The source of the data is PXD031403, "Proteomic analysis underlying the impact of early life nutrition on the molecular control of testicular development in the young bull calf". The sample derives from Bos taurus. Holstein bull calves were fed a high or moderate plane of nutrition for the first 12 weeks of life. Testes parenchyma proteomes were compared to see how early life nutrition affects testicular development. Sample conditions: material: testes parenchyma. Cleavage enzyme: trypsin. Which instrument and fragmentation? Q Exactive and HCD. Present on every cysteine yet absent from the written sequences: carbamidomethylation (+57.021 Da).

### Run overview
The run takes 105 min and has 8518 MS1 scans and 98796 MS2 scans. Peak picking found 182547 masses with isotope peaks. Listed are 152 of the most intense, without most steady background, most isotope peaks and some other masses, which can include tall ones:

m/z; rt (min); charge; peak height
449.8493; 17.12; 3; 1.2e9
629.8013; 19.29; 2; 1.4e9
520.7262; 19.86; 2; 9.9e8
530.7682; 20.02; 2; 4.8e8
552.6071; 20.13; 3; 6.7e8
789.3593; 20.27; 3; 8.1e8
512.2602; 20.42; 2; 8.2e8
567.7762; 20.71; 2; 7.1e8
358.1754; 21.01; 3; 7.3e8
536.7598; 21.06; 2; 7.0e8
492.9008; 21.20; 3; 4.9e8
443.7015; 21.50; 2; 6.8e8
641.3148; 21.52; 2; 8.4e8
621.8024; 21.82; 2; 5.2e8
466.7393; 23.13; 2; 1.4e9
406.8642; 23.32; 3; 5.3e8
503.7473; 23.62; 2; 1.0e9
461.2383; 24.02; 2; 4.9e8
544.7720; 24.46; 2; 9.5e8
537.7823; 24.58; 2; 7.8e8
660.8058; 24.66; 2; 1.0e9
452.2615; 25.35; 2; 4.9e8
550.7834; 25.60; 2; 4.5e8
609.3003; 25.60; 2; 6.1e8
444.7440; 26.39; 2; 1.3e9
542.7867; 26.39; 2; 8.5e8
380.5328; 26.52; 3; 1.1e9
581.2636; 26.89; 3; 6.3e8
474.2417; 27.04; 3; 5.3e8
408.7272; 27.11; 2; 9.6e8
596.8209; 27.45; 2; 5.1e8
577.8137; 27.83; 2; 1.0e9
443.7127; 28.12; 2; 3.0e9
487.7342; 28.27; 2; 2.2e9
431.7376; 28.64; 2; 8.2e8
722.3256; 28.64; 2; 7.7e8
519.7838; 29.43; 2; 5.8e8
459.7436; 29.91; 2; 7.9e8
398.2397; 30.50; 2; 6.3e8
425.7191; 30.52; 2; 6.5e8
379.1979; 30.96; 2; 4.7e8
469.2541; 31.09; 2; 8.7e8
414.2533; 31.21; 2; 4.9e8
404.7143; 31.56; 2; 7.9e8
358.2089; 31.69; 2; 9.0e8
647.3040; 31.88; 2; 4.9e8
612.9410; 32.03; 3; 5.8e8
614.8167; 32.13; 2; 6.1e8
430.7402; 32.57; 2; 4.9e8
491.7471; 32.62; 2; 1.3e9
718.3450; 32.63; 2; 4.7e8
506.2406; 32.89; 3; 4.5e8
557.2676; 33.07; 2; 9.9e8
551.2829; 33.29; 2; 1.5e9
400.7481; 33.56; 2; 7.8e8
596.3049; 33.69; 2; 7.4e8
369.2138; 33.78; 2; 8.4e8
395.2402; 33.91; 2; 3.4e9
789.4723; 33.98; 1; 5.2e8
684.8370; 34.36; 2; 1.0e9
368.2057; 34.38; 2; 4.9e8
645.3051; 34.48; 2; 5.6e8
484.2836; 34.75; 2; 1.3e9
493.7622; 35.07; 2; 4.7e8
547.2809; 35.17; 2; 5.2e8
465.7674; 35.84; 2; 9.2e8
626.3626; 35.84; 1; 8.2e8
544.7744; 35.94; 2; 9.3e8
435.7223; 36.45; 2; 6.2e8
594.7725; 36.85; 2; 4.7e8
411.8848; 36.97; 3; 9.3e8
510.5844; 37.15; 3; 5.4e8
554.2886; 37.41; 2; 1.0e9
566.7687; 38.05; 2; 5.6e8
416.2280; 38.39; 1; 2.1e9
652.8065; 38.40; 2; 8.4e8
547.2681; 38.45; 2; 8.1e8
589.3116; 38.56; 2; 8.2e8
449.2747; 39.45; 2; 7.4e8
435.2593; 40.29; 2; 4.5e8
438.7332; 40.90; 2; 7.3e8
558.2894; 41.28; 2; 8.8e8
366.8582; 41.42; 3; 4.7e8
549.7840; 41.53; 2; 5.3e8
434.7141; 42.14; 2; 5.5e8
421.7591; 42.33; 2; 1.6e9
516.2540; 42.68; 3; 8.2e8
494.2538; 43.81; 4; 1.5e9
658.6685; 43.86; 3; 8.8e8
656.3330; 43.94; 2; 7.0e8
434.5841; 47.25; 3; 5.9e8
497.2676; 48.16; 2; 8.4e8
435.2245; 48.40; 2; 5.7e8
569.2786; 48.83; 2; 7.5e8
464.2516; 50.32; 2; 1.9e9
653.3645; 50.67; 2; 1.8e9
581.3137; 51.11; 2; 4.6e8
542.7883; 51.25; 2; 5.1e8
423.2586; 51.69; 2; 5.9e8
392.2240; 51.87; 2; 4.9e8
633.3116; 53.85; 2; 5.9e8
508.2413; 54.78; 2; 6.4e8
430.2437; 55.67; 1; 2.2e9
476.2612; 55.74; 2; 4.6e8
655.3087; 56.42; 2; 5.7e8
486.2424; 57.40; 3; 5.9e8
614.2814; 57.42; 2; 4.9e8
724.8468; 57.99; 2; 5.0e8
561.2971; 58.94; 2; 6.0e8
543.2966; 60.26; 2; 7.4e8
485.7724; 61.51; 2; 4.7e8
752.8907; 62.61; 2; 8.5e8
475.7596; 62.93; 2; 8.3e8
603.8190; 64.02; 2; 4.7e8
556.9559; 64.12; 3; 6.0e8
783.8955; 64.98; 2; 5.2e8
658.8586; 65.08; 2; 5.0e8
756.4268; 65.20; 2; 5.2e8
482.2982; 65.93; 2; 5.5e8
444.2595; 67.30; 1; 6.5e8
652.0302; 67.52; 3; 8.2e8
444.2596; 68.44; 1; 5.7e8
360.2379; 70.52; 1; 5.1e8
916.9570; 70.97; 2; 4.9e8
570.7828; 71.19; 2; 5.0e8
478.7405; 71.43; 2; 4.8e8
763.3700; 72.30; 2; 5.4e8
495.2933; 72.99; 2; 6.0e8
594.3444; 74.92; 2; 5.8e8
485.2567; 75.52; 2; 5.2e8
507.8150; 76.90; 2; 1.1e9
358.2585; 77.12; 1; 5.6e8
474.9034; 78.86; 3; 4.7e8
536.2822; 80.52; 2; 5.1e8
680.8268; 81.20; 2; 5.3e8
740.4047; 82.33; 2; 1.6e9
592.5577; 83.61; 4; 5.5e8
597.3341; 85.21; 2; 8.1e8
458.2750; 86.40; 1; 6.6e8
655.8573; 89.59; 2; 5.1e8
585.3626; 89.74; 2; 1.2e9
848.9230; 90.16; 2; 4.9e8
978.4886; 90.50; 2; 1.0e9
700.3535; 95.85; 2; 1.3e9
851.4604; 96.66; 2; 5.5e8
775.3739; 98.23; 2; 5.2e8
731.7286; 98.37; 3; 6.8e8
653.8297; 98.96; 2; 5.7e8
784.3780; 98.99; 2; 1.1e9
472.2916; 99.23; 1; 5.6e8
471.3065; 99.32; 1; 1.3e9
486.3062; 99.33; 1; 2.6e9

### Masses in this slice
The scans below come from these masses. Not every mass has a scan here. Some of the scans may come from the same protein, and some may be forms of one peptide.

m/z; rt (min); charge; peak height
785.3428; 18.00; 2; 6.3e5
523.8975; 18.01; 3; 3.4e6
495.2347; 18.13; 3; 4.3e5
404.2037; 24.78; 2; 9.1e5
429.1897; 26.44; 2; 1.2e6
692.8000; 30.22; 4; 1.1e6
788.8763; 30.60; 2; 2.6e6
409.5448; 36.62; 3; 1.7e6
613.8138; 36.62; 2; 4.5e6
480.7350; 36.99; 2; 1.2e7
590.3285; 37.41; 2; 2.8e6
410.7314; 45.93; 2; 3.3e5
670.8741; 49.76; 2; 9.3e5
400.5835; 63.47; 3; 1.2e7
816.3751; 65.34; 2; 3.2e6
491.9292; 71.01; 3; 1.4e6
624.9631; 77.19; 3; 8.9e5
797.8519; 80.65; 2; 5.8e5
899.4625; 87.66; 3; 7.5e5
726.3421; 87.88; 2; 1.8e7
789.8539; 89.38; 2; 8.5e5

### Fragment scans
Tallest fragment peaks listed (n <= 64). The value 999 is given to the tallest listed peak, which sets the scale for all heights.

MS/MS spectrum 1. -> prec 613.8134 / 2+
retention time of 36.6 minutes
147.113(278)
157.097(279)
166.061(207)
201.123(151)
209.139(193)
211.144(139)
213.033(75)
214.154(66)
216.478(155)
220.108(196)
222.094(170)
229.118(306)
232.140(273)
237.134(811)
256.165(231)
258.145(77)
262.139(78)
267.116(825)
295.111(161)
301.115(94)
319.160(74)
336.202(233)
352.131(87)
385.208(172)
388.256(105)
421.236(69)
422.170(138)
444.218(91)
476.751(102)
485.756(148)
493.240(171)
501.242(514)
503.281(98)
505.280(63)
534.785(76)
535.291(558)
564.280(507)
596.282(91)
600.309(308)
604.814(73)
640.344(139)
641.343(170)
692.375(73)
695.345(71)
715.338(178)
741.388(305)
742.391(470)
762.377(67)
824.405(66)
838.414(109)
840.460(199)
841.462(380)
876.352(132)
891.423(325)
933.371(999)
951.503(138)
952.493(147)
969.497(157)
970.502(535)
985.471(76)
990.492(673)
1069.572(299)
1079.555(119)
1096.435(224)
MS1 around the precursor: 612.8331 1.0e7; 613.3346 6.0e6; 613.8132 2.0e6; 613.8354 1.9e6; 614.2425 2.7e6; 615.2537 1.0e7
Rank 1: VHVEQVLCDK (0.99)
Source protein: Melanoma inhibitory activity protein 2 (MIA2, A0A3Q1MUH0)
Peaks accounted for: 237.134 b(2), 990.492 y(8), 564.280 y(9) 2+, 891.423 y(7), 147.113 y(1), 336.202 b(3), 209.139 a(2), 422.170 y(3), 262.139 y(2), 692.375 b(6), 762.377 y(6)
Probable co-eluting peptide: GVVEVTHDLQK (2+), giving 157.097 b(2), 256.165 b(3), 385.208 b(4), 388.256 y(3), 503.281 y(4), 640.344 y(5), 741.388 y(6), 840.460 y(7), 969.497 y(8)

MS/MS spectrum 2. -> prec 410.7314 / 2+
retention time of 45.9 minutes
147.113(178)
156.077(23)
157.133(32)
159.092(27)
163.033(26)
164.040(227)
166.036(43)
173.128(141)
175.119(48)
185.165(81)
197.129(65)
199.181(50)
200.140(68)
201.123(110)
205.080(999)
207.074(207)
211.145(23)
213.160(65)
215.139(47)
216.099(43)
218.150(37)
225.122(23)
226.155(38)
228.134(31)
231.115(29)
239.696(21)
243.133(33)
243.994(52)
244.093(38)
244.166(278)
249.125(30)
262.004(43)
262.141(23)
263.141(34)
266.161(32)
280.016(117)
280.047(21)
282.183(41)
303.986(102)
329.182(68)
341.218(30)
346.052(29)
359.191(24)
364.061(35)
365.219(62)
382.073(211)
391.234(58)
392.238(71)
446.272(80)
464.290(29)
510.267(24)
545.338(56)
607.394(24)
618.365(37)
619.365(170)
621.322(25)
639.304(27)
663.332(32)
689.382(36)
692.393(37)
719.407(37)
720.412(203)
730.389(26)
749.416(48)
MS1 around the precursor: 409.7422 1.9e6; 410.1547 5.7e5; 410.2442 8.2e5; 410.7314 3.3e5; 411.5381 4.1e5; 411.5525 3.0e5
Rank 1: AGDLVFAK (0.90)
Source protein: LOC784070 protein (LOC784070, A7E3C7)
Peaks accounted for: 147.113 y(1), 201.123 y(2)-NH3, 200.140 y(2)-H2O, 365.219 y(3), 749.416 y(7), 216.099 a(3), 244.093 b(3), 692.393 y(6), 218.150 y(2), 464.290 y(4)

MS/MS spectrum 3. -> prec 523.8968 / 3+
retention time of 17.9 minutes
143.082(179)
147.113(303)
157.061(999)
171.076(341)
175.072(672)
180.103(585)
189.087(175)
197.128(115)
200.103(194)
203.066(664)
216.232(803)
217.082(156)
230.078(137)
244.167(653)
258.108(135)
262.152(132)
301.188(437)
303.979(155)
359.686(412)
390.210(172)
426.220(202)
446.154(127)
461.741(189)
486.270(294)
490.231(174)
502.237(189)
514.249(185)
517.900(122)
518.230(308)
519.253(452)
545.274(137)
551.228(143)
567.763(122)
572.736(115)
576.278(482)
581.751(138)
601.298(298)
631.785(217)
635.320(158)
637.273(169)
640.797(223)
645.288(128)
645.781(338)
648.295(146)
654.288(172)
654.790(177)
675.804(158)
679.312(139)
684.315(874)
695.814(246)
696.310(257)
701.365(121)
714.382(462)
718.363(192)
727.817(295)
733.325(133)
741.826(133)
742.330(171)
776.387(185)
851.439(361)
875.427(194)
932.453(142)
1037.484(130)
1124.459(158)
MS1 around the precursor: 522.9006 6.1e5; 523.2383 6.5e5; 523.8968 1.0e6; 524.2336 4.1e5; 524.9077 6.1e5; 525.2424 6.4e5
Rank 1: SDSENDAHLDNQPK (0.99)
Source protein: Melanoma inhibitory activity protein 2 (MIA2, A0A3Q1MUH0)
Peaks accounted for: 684.315 y(12) 2+, 175.072 a(2), 203.066 b(2), 244.167 y(2), 576.278 y(10) 2+, 714.382 y(6), 519.253 y(9) 2+, 851.439 y(7), 518.230 prec-NH3 3+, 147.113 y(1), 601.298 y(5), 486.270 y(4), 640.797 y(11) 2+, 631.785 y(11)-H2O 2+, 426.220 y(7) 2+, 461.741 y(8) 2+, 189.087 internal-SE-CO, 742.330 y(13) 2+ 13C, 675.804 y(12)-NH3 2+, 217.082 internal-SE, 230.078 internal-ND, 733.325 y(13)-NH3 2+, 741.826 y(13) 2+, 1037.484 y(9), 446.154 internal-DSEN, 517.900 prec-H2O 3+, 567.763 y(10)-NH3 2+

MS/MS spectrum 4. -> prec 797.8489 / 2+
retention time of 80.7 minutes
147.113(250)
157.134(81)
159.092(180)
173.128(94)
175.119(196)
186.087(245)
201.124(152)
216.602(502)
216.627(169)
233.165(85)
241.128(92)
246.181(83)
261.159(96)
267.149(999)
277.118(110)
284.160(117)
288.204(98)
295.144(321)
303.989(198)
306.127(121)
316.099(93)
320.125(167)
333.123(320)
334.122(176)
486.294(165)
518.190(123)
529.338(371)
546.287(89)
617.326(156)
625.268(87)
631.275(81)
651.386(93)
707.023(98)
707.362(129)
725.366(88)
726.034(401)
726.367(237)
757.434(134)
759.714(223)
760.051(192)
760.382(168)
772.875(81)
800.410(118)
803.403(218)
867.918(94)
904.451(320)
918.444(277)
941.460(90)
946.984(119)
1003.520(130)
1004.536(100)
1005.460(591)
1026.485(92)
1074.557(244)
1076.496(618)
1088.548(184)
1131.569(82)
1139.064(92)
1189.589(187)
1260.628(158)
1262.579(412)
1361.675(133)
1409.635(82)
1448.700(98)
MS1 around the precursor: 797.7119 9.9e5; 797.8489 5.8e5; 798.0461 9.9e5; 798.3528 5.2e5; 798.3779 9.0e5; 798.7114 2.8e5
Rank 1: GQM(+15.99)WASDWAEELR (0.99)
Source protein: 2-hydroxyacyl-CoA lyase 2 (ILVBL, A6QQT9)
Peaks accounted for: 1076.496 y(9), 1005.460 y(8), 1262.579 y(10), 333.123 b(3), 918.444 y(7), 186.087 b(2), 803.403 y(6), 175.119 y(1), 159.092 imm W, 617.326 y(5), 288.204 y(2), 316.099 b(3)-NH3, 546.287 y(4), 1409.635 y(11)

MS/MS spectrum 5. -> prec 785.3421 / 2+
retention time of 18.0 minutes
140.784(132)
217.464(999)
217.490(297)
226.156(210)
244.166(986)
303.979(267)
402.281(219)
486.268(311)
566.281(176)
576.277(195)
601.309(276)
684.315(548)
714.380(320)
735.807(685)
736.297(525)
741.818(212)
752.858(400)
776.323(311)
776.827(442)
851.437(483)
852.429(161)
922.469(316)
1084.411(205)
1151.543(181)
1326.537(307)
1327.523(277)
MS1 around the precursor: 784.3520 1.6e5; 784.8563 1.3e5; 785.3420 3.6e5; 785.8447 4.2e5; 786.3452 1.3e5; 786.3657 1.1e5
Same neutral mass as scan 3, at another charge and at about the same time. Shared peaks include that scan's y(2), y(4), y(6), y(7), y(10) 2+, y(12) 2+ and y(13) 2+.
Rank 1: SDSENDAHLDNQPK (0.99)
Source protein: Melanoma inhibitory activity protein 2 (MIA2, A0A3Q1MUH0)
Peaks accounted for: 244.166 y(2), 684.315 y(12) 2+, 851.437 y(7), 776.827 prec-NH3 2+, 714.380 y(6), 922.469 y(8), 486.268 y(4), 741.818 y(13) 2+, 226.156 y(2)-H2O, 1084.411 b(10), 576.277 y(10) 2+, 1151.543 y(10)

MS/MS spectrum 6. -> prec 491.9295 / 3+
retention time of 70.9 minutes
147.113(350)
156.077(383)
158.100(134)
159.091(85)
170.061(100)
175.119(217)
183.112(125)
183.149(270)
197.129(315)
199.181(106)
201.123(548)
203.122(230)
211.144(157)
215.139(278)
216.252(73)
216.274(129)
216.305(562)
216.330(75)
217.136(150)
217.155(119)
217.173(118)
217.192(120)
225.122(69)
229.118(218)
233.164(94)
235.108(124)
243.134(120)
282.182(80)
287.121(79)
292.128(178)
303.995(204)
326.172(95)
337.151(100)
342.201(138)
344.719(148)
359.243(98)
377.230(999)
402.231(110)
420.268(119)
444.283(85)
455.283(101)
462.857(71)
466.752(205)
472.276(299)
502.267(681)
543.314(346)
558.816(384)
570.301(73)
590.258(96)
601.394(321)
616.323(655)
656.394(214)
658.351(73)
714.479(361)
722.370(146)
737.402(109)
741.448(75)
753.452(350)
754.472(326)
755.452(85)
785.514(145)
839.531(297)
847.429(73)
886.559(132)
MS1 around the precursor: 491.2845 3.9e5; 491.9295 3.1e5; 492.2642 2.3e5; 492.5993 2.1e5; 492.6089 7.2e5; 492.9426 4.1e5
Rank 1: ELDLAEDRIMIR (0.99)
Source protein: D-dopachrome decarboxylase (DDT, A5PK65)
Peaks accounted for: 502.267 y(8) 2+, 616.323 y(10) 2+, 558.816 y(9) 2+, 215.139 a(2), 175.119 y(1), 466.752 y(7) 2+, 344.719 y(5) 2+, 342.201 internal-LDL, 243.134 b(2), 402.231 y(6) 2+, 225.122 b(2)-H2O
Probable co-eluting peptide: IDPLAPLDK (2+), giving 147.113 y(1), 229.118 b(2), 326.172 b(3), 472.276 y(4), 543.314 y(5), 656.394 y(6), 753.452 y(7)

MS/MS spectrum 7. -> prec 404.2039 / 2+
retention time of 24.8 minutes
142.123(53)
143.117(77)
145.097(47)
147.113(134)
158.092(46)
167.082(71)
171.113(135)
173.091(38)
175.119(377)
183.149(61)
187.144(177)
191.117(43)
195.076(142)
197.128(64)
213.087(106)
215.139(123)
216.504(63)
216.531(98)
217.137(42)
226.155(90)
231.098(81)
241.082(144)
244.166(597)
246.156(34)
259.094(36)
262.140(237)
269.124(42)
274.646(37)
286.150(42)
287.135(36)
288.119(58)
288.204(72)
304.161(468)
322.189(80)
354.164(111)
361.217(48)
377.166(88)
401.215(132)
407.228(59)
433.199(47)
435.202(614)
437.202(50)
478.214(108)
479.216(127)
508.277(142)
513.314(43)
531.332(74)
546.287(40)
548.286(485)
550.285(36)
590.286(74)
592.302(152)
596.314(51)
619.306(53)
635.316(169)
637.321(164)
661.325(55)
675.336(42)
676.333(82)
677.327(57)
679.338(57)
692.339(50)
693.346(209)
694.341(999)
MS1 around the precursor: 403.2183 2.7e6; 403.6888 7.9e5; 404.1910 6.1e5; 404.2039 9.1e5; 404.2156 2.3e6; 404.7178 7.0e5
Rank 1: ATSFPER (0.98)
Source protein: Testis-specific Y-encoded-like protein 5 (TSPYL5, E1BAA3)
Peaks accounted for: 548.286 y(4), 304.161 y(2), 175.119 y(1), 635.316 y(5), 401.215 y(3), 145.097 a(2), 158.092 y(1)-NH3, 286.150 y(2)-H2O, 173.091 b(2), 274.646 y(4) 2+, 287.135 y(2)-NH3

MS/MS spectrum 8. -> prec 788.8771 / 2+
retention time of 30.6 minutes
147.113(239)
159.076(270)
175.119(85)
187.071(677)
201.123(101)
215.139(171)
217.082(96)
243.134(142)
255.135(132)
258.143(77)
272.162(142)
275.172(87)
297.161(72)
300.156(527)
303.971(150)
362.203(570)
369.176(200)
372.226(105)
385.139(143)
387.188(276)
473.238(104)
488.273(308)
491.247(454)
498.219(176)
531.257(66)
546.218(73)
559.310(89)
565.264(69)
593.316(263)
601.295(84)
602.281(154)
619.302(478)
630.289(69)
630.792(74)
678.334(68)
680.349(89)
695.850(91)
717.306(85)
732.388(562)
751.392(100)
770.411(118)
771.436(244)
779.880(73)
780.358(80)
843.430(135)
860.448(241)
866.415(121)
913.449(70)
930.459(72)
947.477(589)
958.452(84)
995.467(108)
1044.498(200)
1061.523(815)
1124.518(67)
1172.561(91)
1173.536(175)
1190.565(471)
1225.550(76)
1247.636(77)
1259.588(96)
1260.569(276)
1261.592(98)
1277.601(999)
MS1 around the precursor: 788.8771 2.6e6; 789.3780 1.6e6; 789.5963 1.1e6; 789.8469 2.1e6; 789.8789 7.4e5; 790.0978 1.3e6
Rank 1: DALSENSQLQESQK (0.99)
Source protein: Melanoma inhibitory activity protein 2 (MIA2, A0A3Q1MUH0)
Peaks accounted for: 1277.601 y(11), 1061.523 y(9), 187.071 b(2), 947.477 y(8), 362.203 y(3), 732.388 y(6), 300.156 b(3), 619.302 y(5), 1190.565 y(10), 491.247 y(4), 387.188 b(4), 1260.569 y(11)-NH3, 159.076 a(2), 860.448 y(7), 147.113 y(1), 369.176 b(4)-H2O, 1044.498 y(9)-NH3, 498.219 b(5)-H2O, 1173.536 y(10)-NH3, 602.281 y(5)-NH3, 272.162 a(3), 843.430 y(7)-NH3, 473.238 y(4)-H2O, 201.123 internal-LS, 1259.588 y(11)-H2O, 217.082 internal-SE, 1172.561 y(10)-H2O, 695.850 y(12) 2+, 275.172 y(2), 717.306 b(7), 958.452 b(9), 601.295 y(5)-H2O, 780.358 prec-NH3 2+, 258.143 y(2)-NH3, 630.792 y(11)-NH3 2+, 779.880 prec-H2O 2+, 930.459 y(8)-NH3

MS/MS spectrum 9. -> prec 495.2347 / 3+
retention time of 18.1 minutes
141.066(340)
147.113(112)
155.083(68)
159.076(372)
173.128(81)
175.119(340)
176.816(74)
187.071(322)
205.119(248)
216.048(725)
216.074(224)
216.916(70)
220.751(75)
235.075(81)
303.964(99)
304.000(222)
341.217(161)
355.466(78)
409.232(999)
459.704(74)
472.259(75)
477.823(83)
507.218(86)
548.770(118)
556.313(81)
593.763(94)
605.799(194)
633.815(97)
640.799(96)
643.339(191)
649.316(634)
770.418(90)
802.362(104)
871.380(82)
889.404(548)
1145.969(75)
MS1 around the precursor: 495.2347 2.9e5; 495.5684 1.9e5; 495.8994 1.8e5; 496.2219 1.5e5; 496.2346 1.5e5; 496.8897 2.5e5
Rank 1: GESNSDRLTDPHR (0.90)
Source protein: Melanoma inhibitory activity protein 2 (MIA2, A0A3Q1MUH0)
Peaks accounted for: 409.232 y(3), 649.316 y(11) 2+, 159.076 a(2), 175.119 y(1), 187.071 b(2), 205.119 y(3) 2+, 605.799 y(10) 2+, 640.799 y(11)-NH3 2+

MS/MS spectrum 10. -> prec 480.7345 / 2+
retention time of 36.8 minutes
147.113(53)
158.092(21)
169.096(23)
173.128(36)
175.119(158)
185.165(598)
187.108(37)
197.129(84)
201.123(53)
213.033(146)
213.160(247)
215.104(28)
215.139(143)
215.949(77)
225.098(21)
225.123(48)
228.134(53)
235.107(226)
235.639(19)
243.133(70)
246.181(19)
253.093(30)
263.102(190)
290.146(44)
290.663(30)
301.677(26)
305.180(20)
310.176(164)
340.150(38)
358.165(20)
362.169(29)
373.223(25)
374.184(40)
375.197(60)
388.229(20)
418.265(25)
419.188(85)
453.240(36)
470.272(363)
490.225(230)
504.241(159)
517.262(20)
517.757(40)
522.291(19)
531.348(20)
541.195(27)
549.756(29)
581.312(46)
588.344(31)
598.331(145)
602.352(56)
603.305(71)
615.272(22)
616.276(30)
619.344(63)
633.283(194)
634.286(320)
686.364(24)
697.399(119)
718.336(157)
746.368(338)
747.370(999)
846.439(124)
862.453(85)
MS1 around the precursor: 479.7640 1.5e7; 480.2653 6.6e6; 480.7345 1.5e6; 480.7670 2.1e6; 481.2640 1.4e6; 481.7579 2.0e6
Rank 1: ELDLAEDR (0.99)
Source protein: D-dopachrome decarboxylase (DDT, A5PK65)
Peaks accounted for: 490.225 y(4), 175.119 y(1), 718.336 y(6), 215.139 a(2), 419.188 y(3), 603.305 y(5), 243.133 b(2), 225.123 b(2)-H2O, 290.146 y(2), 340.150 b(3)-H2O, 158.092 y(1)-NH3, 358.165 b(3)
Probable co-eluting peptide: DFVQPPTR (2+), giving 263.102 b(2), 362.169 b(3), 470.272 y(4), 598.331 y(5), 697.399 y(6)

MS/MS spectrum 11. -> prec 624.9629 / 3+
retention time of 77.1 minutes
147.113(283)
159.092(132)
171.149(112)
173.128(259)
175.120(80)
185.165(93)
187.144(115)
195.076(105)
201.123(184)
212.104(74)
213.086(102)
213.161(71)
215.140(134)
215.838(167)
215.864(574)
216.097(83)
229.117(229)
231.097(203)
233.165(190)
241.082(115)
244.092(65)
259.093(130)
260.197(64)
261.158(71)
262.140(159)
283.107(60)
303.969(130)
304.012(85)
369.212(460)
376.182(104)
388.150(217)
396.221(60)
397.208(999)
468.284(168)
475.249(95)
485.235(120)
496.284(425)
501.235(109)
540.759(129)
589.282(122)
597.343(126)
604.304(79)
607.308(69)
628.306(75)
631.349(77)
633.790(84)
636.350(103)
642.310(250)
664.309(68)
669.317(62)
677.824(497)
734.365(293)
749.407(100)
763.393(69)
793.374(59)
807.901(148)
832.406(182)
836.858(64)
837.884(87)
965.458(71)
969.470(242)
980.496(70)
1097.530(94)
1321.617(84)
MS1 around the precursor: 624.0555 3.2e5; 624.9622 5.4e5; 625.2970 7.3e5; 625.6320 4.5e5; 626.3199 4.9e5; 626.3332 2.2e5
Rank 1: EEFLAWQHDLEVNDK (0.99)
Source protein: 5'-AMP-activated protein kinase subunit beta-1 (PRKAB1, Q5BIS9)
Peaks accounted for: 677.824 y(11) 2+, 734.365 y(12) 2+, 147.113 y(1), 642.310 y(10) 2+, 969.470 y(8), 388.150 b(3)-H2O, 231.097 a(2), 832.406 y(7), 262.140 y(2), 807.901 y(13) 2+, 159.092 imm W, 259.093 b(2), 540.759 y(9)-NH3 2+, 485.235 y(8) 2+, 241.082 b(2)-H2O, 501.235 b(4)-H2O, 376.182 y(3), 475.249 y(4), 1097.530 y(9), 633.790 y(10)-NH3 2+, 604.304 y(5), 669.317 y(11)-NH3 2+

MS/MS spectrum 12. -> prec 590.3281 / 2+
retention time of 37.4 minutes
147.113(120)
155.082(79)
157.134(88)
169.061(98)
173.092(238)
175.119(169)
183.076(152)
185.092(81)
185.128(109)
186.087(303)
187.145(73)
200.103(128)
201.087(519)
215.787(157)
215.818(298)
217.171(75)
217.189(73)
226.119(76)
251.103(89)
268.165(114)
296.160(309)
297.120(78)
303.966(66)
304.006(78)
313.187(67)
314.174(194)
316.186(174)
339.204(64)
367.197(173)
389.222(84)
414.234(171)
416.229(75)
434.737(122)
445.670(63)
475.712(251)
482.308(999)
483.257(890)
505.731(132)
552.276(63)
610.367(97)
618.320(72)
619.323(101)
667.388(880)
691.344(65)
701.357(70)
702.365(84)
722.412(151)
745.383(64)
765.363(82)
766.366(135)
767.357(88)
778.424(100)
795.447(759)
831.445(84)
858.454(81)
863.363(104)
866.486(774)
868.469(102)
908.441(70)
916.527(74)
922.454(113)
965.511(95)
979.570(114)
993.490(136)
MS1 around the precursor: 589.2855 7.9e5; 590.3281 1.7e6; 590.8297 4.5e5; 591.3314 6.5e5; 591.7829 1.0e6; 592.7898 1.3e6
Rank 1: EALAQGQPPLR (0.99)
Source protein: Multiple EGF like domains 6 (MEGF6, E1BGE0)
Peaks accounted for: 482.308 y(4), 667.388 y(6), 866.486 y(8), 795.447 y(7), 201.087 b(2), 296.160 b(3)-H2O, 186.087 internal-QG, 173.092 a(2), 314.174 b(3), 367.197 b(4)-H2O, 175.119 y(1), 183.076 b(2)-H2O, 200.103 internal-AQ, 979.570 y(9), 185.128 internal-AL, 778.424 y(7)-NH3, 610.367 y(5), 157.134 internal-AL-CO, 226.119 internal-QP, 313.187 internal-LAQ, 552.276 b(6)-H2O

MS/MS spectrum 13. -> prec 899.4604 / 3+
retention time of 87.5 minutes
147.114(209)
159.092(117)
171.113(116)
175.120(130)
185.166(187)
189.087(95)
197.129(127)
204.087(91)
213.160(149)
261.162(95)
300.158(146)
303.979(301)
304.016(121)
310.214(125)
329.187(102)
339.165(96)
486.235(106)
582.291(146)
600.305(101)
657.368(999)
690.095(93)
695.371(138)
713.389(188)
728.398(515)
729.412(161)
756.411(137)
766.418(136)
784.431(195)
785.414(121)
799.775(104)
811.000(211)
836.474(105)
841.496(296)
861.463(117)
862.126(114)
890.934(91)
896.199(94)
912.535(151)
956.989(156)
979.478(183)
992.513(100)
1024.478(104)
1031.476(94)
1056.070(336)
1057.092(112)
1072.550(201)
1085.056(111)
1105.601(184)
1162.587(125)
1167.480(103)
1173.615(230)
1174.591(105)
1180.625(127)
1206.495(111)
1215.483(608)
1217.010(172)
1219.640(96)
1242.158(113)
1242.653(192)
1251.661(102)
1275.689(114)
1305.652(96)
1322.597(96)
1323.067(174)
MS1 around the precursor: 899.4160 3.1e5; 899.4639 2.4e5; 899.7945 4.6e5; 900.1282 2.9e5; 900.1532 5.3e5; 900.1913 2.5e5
Rank 1: AGGEATLLAPSAEAGGGLTCALAPQGSLR (0.90)
Source protein: DNA-directed RNA polymerase I subunit RPA34 (POLR1G, F6QVL1)
Peaks accounted for: 657.368 y(6), 728.398 y(7), 841.496 y(8), 1173.615 y(11), 1072.550 y(10), 784.431 b(9), 713.389 b(8), 1105.601 y(23) 2+, 956.989 y(20) 2+, 912.535 y(9), 582.291 b(7)-H2O, 695.371 b(8)-H2O, 766.418 b(9)-H2O, 175.120 y(1), 1275.689 y(27)-H2O 2+, 329.187 y(6) 2+, 600.305 b(7), 992.513 y(21) 2+

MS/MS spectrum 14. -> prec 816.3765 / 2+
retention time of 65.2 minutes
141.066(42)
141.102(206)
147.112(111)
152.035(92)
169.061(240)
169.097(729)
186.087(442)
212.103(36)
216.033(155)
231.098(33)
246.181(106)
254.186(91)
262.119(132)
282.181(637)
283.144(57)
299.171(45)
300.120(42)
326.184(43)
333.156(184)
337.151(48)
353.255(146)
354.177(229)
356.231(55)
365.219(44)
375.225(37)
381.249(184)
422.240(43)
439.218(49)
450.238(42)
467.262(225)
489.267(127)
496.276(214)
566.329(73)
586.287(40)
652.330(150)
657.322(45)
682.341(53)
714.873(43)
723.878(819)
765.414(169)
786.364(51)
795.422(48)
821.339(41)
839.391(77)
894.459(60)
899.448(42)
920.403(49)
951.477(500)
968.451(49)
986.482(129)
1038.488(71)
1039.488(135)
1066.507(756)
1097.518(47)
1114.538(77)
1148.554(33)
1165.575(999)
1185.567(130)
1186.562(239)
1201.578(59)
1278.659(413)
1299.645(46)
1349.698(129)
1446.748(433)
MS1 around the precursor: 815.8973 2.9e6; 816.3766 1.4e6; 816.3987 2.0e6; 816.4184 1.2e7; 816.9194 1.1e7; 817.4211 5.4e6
Rank 1: ESTEAQSLEAFYEK (0.90)
Source protein: Melanoma inhibitory activity protein 2 (MIA2, A0A3Q1MUH0)
Peaks accounted for: 1185.567 y(10), 986.482 y(8), 147.112 y(1), 1114.538 y(9), 786.364 y(6), 439.218 y(3), 1097.518 y(9)-NH3, 657.322 y(5), 899.448 y(7), 300.120 b(3)-H2O, 586.287 y(4)
Probable co-eluting peptide: GQPAIVDGELYNEVK (2+), giving 186.087 b(2), 246.181 y(2), 354.177 b(4), 375.225 y(3), 467.262 b(5), 489.267 y(4), 566.329 b(6), 652.330 y(5), 765.414 y(6), 894.459 y(7), 951.477 y(8), 1066.507 y(9), 1165.575 y(10), 1278.659 y(11), 1349.698 y(12), 1446.748 y(13)

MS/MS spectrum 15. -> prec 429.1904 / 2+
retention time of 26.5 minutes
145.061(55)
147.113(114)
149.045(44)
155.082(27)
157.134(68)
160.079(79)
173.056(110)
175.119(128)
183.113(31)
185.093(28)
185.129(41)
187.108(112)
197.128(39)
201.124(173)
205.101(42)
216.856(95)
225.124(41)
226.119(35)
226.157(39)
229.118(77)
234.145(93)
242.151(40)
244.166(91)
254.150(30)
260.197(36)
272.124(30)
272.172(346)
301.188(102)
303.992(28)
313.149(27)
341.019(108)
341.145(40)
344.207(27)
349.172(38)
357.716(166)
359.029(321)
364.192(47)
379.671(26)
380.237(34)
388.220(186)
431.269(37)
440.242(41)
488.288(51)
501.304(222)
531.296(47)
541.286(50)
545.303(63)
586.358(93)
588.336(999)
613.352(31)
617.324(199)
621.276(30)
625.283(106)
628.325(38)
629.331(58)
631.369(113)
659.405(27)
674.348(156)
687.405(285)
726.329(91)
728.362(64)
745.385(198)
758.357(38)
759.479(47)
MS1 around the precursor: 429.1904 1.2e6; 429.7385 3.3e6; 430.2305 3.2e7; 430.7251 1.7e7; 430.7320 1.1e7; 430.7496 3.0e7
Rank 1: MTFEDSK (0.90)
Source protein: Melanoma inhibitory activity protein 2 (MIA2, A0A3Q1MUH0)
Peaks accounted for: 147.113 y(1), 625.283 y(5), 234.145 y(2), 726.329 y(6), 205.101 a(2), 349.172 y(3), 313.149 y(5) 2+

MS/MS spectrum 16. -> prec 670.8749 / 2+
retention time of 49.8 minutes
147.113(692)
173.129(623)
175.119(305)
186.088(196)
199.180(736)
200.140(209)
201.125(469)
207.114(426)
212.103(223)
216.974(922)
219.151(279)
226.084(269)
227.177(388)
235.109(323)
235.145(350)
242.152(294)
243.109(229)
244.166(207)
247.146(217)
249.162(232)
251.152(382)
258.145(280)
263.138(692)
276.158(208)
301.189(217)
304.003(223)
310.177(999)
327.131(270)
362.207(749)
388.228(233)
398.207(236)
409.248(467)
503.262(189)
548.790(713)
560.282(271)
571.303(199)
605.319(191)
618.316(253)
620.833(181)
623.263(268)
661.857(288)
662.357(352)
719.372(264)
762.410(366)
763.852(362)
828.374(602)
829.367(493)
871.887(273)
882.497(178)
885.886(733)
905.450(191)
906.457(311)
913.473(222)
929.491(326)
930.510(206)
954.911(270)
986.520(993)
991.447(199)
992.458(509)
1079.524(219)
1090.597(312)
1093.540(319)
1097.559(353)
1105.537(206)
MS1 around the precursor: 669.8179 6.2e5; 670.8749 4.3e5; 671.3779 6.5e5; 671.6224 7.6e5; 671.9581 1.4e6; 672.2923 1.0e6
Rank 1: LLQGTGVPEAVEK (0.90)
Source protein: N-lysine methyltransferase SETD6 (SETD6, E1BI64)
Peaks accounted for: 986.520 y(10), 199.180 a(2), 548.790 y(11)-H2O 2+, 147.113 y(1), 227.177 b(2), 1097.559 y(11)-NH3, 662.357 prec-NH3 2+, 929.491 y(9), 661.857 prec-H2O 2+, 258.145 y(2)-H2O, 276.158 y(2), 605.319 y(12)-H2O 2+

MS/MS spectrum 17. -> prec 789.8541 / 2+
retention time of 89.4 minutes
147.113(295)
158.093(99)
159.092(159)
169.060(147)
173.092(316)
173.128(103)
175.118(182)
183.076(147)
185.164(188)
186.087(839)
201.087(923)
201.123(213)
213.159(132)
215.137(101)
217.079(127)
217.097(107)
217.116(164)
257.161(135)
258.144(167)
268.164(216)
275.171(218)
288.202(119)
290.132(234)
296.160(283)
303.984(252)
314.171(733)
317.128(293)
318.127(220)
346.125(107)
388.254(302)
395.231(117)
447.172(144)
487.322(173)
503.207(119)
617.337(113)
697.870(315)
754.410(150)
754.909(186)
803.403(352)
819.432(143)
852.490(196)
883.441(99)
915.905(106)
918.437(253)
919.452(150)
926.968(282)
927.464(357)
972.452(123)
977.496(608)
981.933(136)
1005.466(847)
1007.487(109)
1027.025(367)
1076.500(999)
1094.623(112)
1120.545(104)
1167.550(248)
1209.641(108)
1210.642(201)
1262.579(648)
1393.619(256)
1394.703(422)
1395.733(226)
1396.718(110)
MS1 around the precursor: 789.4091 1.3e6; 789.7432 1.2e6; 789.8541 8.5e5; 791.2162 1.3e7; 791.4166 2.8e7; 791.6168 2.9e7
Compared with scan 4, the neutral mass is about 15.99 Da lighter. The peaks in common include scan 4's b(2), y(1), y(2), y(6), y(7), y(8), y(9) and y(10). Moved by the same mass: that scan's b(3) to 317.128, y(11) to 1393.619.
Rank 1: GQMWASDWAEELR (0.99)
Source protein: 2-hydroxyacyl-CoA lyase 2 (ILVBL, A6QQT9)
Peaks accounted for: 1076.500 y(9), 1005.466 y(8), 186.087 b(2), 1262.579 y(10), 803.403 y(6), 317.128 b(3), 1393.619 y(11), 918.437 y(7), 175.118 y(1), 159.092 imm W, 169.060 b(2)-NH3, 503.207 b(4), 288.202 y(2), 158.093 a(2)
Probable co-eluting peptide: EAIVTSEELGQDLEHVEVLQK (3+), giving 147.113 y(1), 201.087 b(2), 275.171 y(2), 314.171 b(3), 388.254 y(3), 487.322 y(4), 852.490 y(7), 1094.623 y(9), 1209.641 y(10)

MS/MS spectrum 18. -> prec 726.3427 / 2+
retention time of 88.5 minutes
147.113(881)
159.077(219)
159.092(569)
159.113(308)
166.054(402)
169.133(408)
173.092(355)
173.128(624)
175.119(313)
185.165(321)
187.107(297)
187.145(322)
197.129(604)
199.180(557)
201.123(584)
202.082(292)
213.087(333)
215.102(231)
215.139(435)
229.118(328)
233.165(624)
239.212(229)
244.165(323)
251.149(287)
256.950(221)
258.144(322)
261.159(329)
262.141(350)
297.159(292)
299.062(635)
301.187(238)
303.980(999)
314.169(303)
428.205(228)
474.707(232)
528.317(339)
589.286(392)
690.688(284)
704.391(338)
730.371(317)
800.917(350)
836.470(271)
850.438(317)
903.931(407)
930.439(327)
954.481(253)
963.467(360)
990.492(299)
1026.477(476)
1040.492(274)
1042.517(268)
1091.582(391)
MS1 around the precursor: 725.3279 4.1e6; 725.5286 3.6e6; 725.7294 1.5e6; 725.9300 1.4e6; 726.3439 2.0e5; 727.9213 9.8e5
Rank 1: unidentified

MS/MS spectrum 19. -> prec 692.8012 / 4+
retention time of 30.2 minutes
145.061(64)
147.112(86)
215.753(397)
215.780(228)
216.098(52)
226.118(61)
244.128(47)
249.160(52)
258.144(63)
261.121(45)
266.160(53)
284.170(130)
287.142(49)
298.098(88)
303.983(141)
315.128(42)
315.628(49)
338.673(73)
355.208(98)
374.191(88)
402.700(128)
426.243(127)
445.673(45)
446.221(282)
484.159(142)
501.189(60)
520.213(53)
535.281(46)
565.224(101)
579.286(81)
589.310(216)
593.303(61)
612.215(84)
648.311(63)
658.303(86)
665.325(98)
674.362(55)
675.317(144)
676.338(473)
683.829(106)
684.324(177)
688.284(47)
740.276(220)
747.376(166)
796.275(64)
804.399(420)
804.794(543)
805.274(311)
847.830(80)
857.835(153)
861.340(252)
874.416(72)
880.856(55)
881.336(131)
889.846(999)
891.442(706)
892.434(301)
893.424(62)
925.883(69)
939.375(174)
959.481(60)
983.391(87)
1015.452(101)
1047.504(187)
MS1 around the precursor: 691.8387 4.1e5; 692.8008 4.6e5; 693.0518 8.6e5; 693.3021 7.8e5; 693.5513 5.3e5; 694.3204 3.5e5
Rank 1: HCADQQPENHEM(+15.99)DIGVSGASYAAHK (0.99)
Source protein: RAB7A interacting MON1-CCZ1 complex subunit 1 (RIMOC1, E1BBG4)
Peaks accounted for: 889.846 b(15) 2+, 891.442 y(9), 804.794 b(13) 2+, 676.338 y(6), 804.399 y(8), 446.221 y(9) 2+, 861.340 b(14) 2+, 740.276 b(6), 589.310 y(5), 1047.504 y(11), 939.375 b(16) 2+, 747.376 y(7), 484.159 b(4), 881.336 b(15)-NH3 2+, 284.170 y(2), 402.700 y(8) 2+, 426.243 y(4), 355.208 y(3), 374.191 y(7) 2+, 298.098 b(2), 147.112 y(1), 612.215 b(5), 338.673 y(6) 2+, 874.416 y(9)-NH3, 145.061 internal-SG, 796.275 b(13)-NH3 2+, 226.118 y(6) 3+, 266.160 y(2)-H2O, 216.098 internal-SGA, 244.128 internal-GVS, 688.284 prec-H2O 4+, 315.128 internal-ADQ

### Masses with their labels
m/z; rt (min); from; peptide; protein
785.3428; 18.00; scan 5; SDSENDAHLDNQPK; MIA2
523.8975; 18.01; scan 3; SDSENDAHLDNQPK; MIA2
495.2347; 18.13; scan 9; GESNSDRLTDPHR; MIA2
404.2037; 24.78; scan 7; ATSFPER; TSPYL5
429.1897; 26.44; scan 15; MTFEDSK; MIA2
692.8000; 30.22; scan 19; HCADQQPENHEM(+15.99)DIGVSGASYAAHK; RIMOC1
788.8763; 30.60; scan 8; DALSENSQLQESQK; MIA2
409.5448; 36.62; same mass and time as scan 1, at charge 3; VHVEQVLCDK; MIA2
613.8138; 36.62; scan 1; VHVEQVLCDK; MIA2
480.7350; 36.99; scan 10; ELDLAEDR; DDT
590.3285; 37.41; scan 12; EALAQGQPPLR; MEGF6
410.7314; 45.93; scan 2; AGDLVFAK; LOC784070 protein (A7E3C7)
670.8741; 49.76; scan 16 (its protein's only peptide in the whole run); LLQGTGVPEAVEK; SETD6 (rests on one peptide)
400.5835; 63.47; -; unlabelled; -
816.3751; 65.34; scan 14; ESTEAQSLEAFYEK; MIA2
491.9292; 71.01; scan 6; ELDLAEDRIMIR; DDT
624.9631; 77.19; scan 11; EEFLAWQHDLEVNDK; PRKAB1
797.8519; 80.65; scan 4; GQM(+15.99)WASDWAEELR; ILVBL
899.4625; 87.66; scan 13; AGGEATLLAPSAEAGGGLTCALAPQGSLR; POLR1G
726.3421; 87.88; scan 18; unlabelled; -
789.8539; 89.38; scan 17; GQMWASDWAEELR; ILVBL

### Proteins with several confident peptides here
- Scans 1, 3, 5, 8, 9, 14 and 15: 6 peptides of Melanoma inhibitory activity protein 2 (MIA2, A0A3Q1MUH0). These scans cover residues 725-738, 815-828, 849-865, 902-915 and 1180-1192 of its 1409 residues.
- Scans 6 and 10: 2 peptides of D-dopachrome decarboxylase (DDT, A5PK65). These scans cover residues 88-99 of its 118 residues.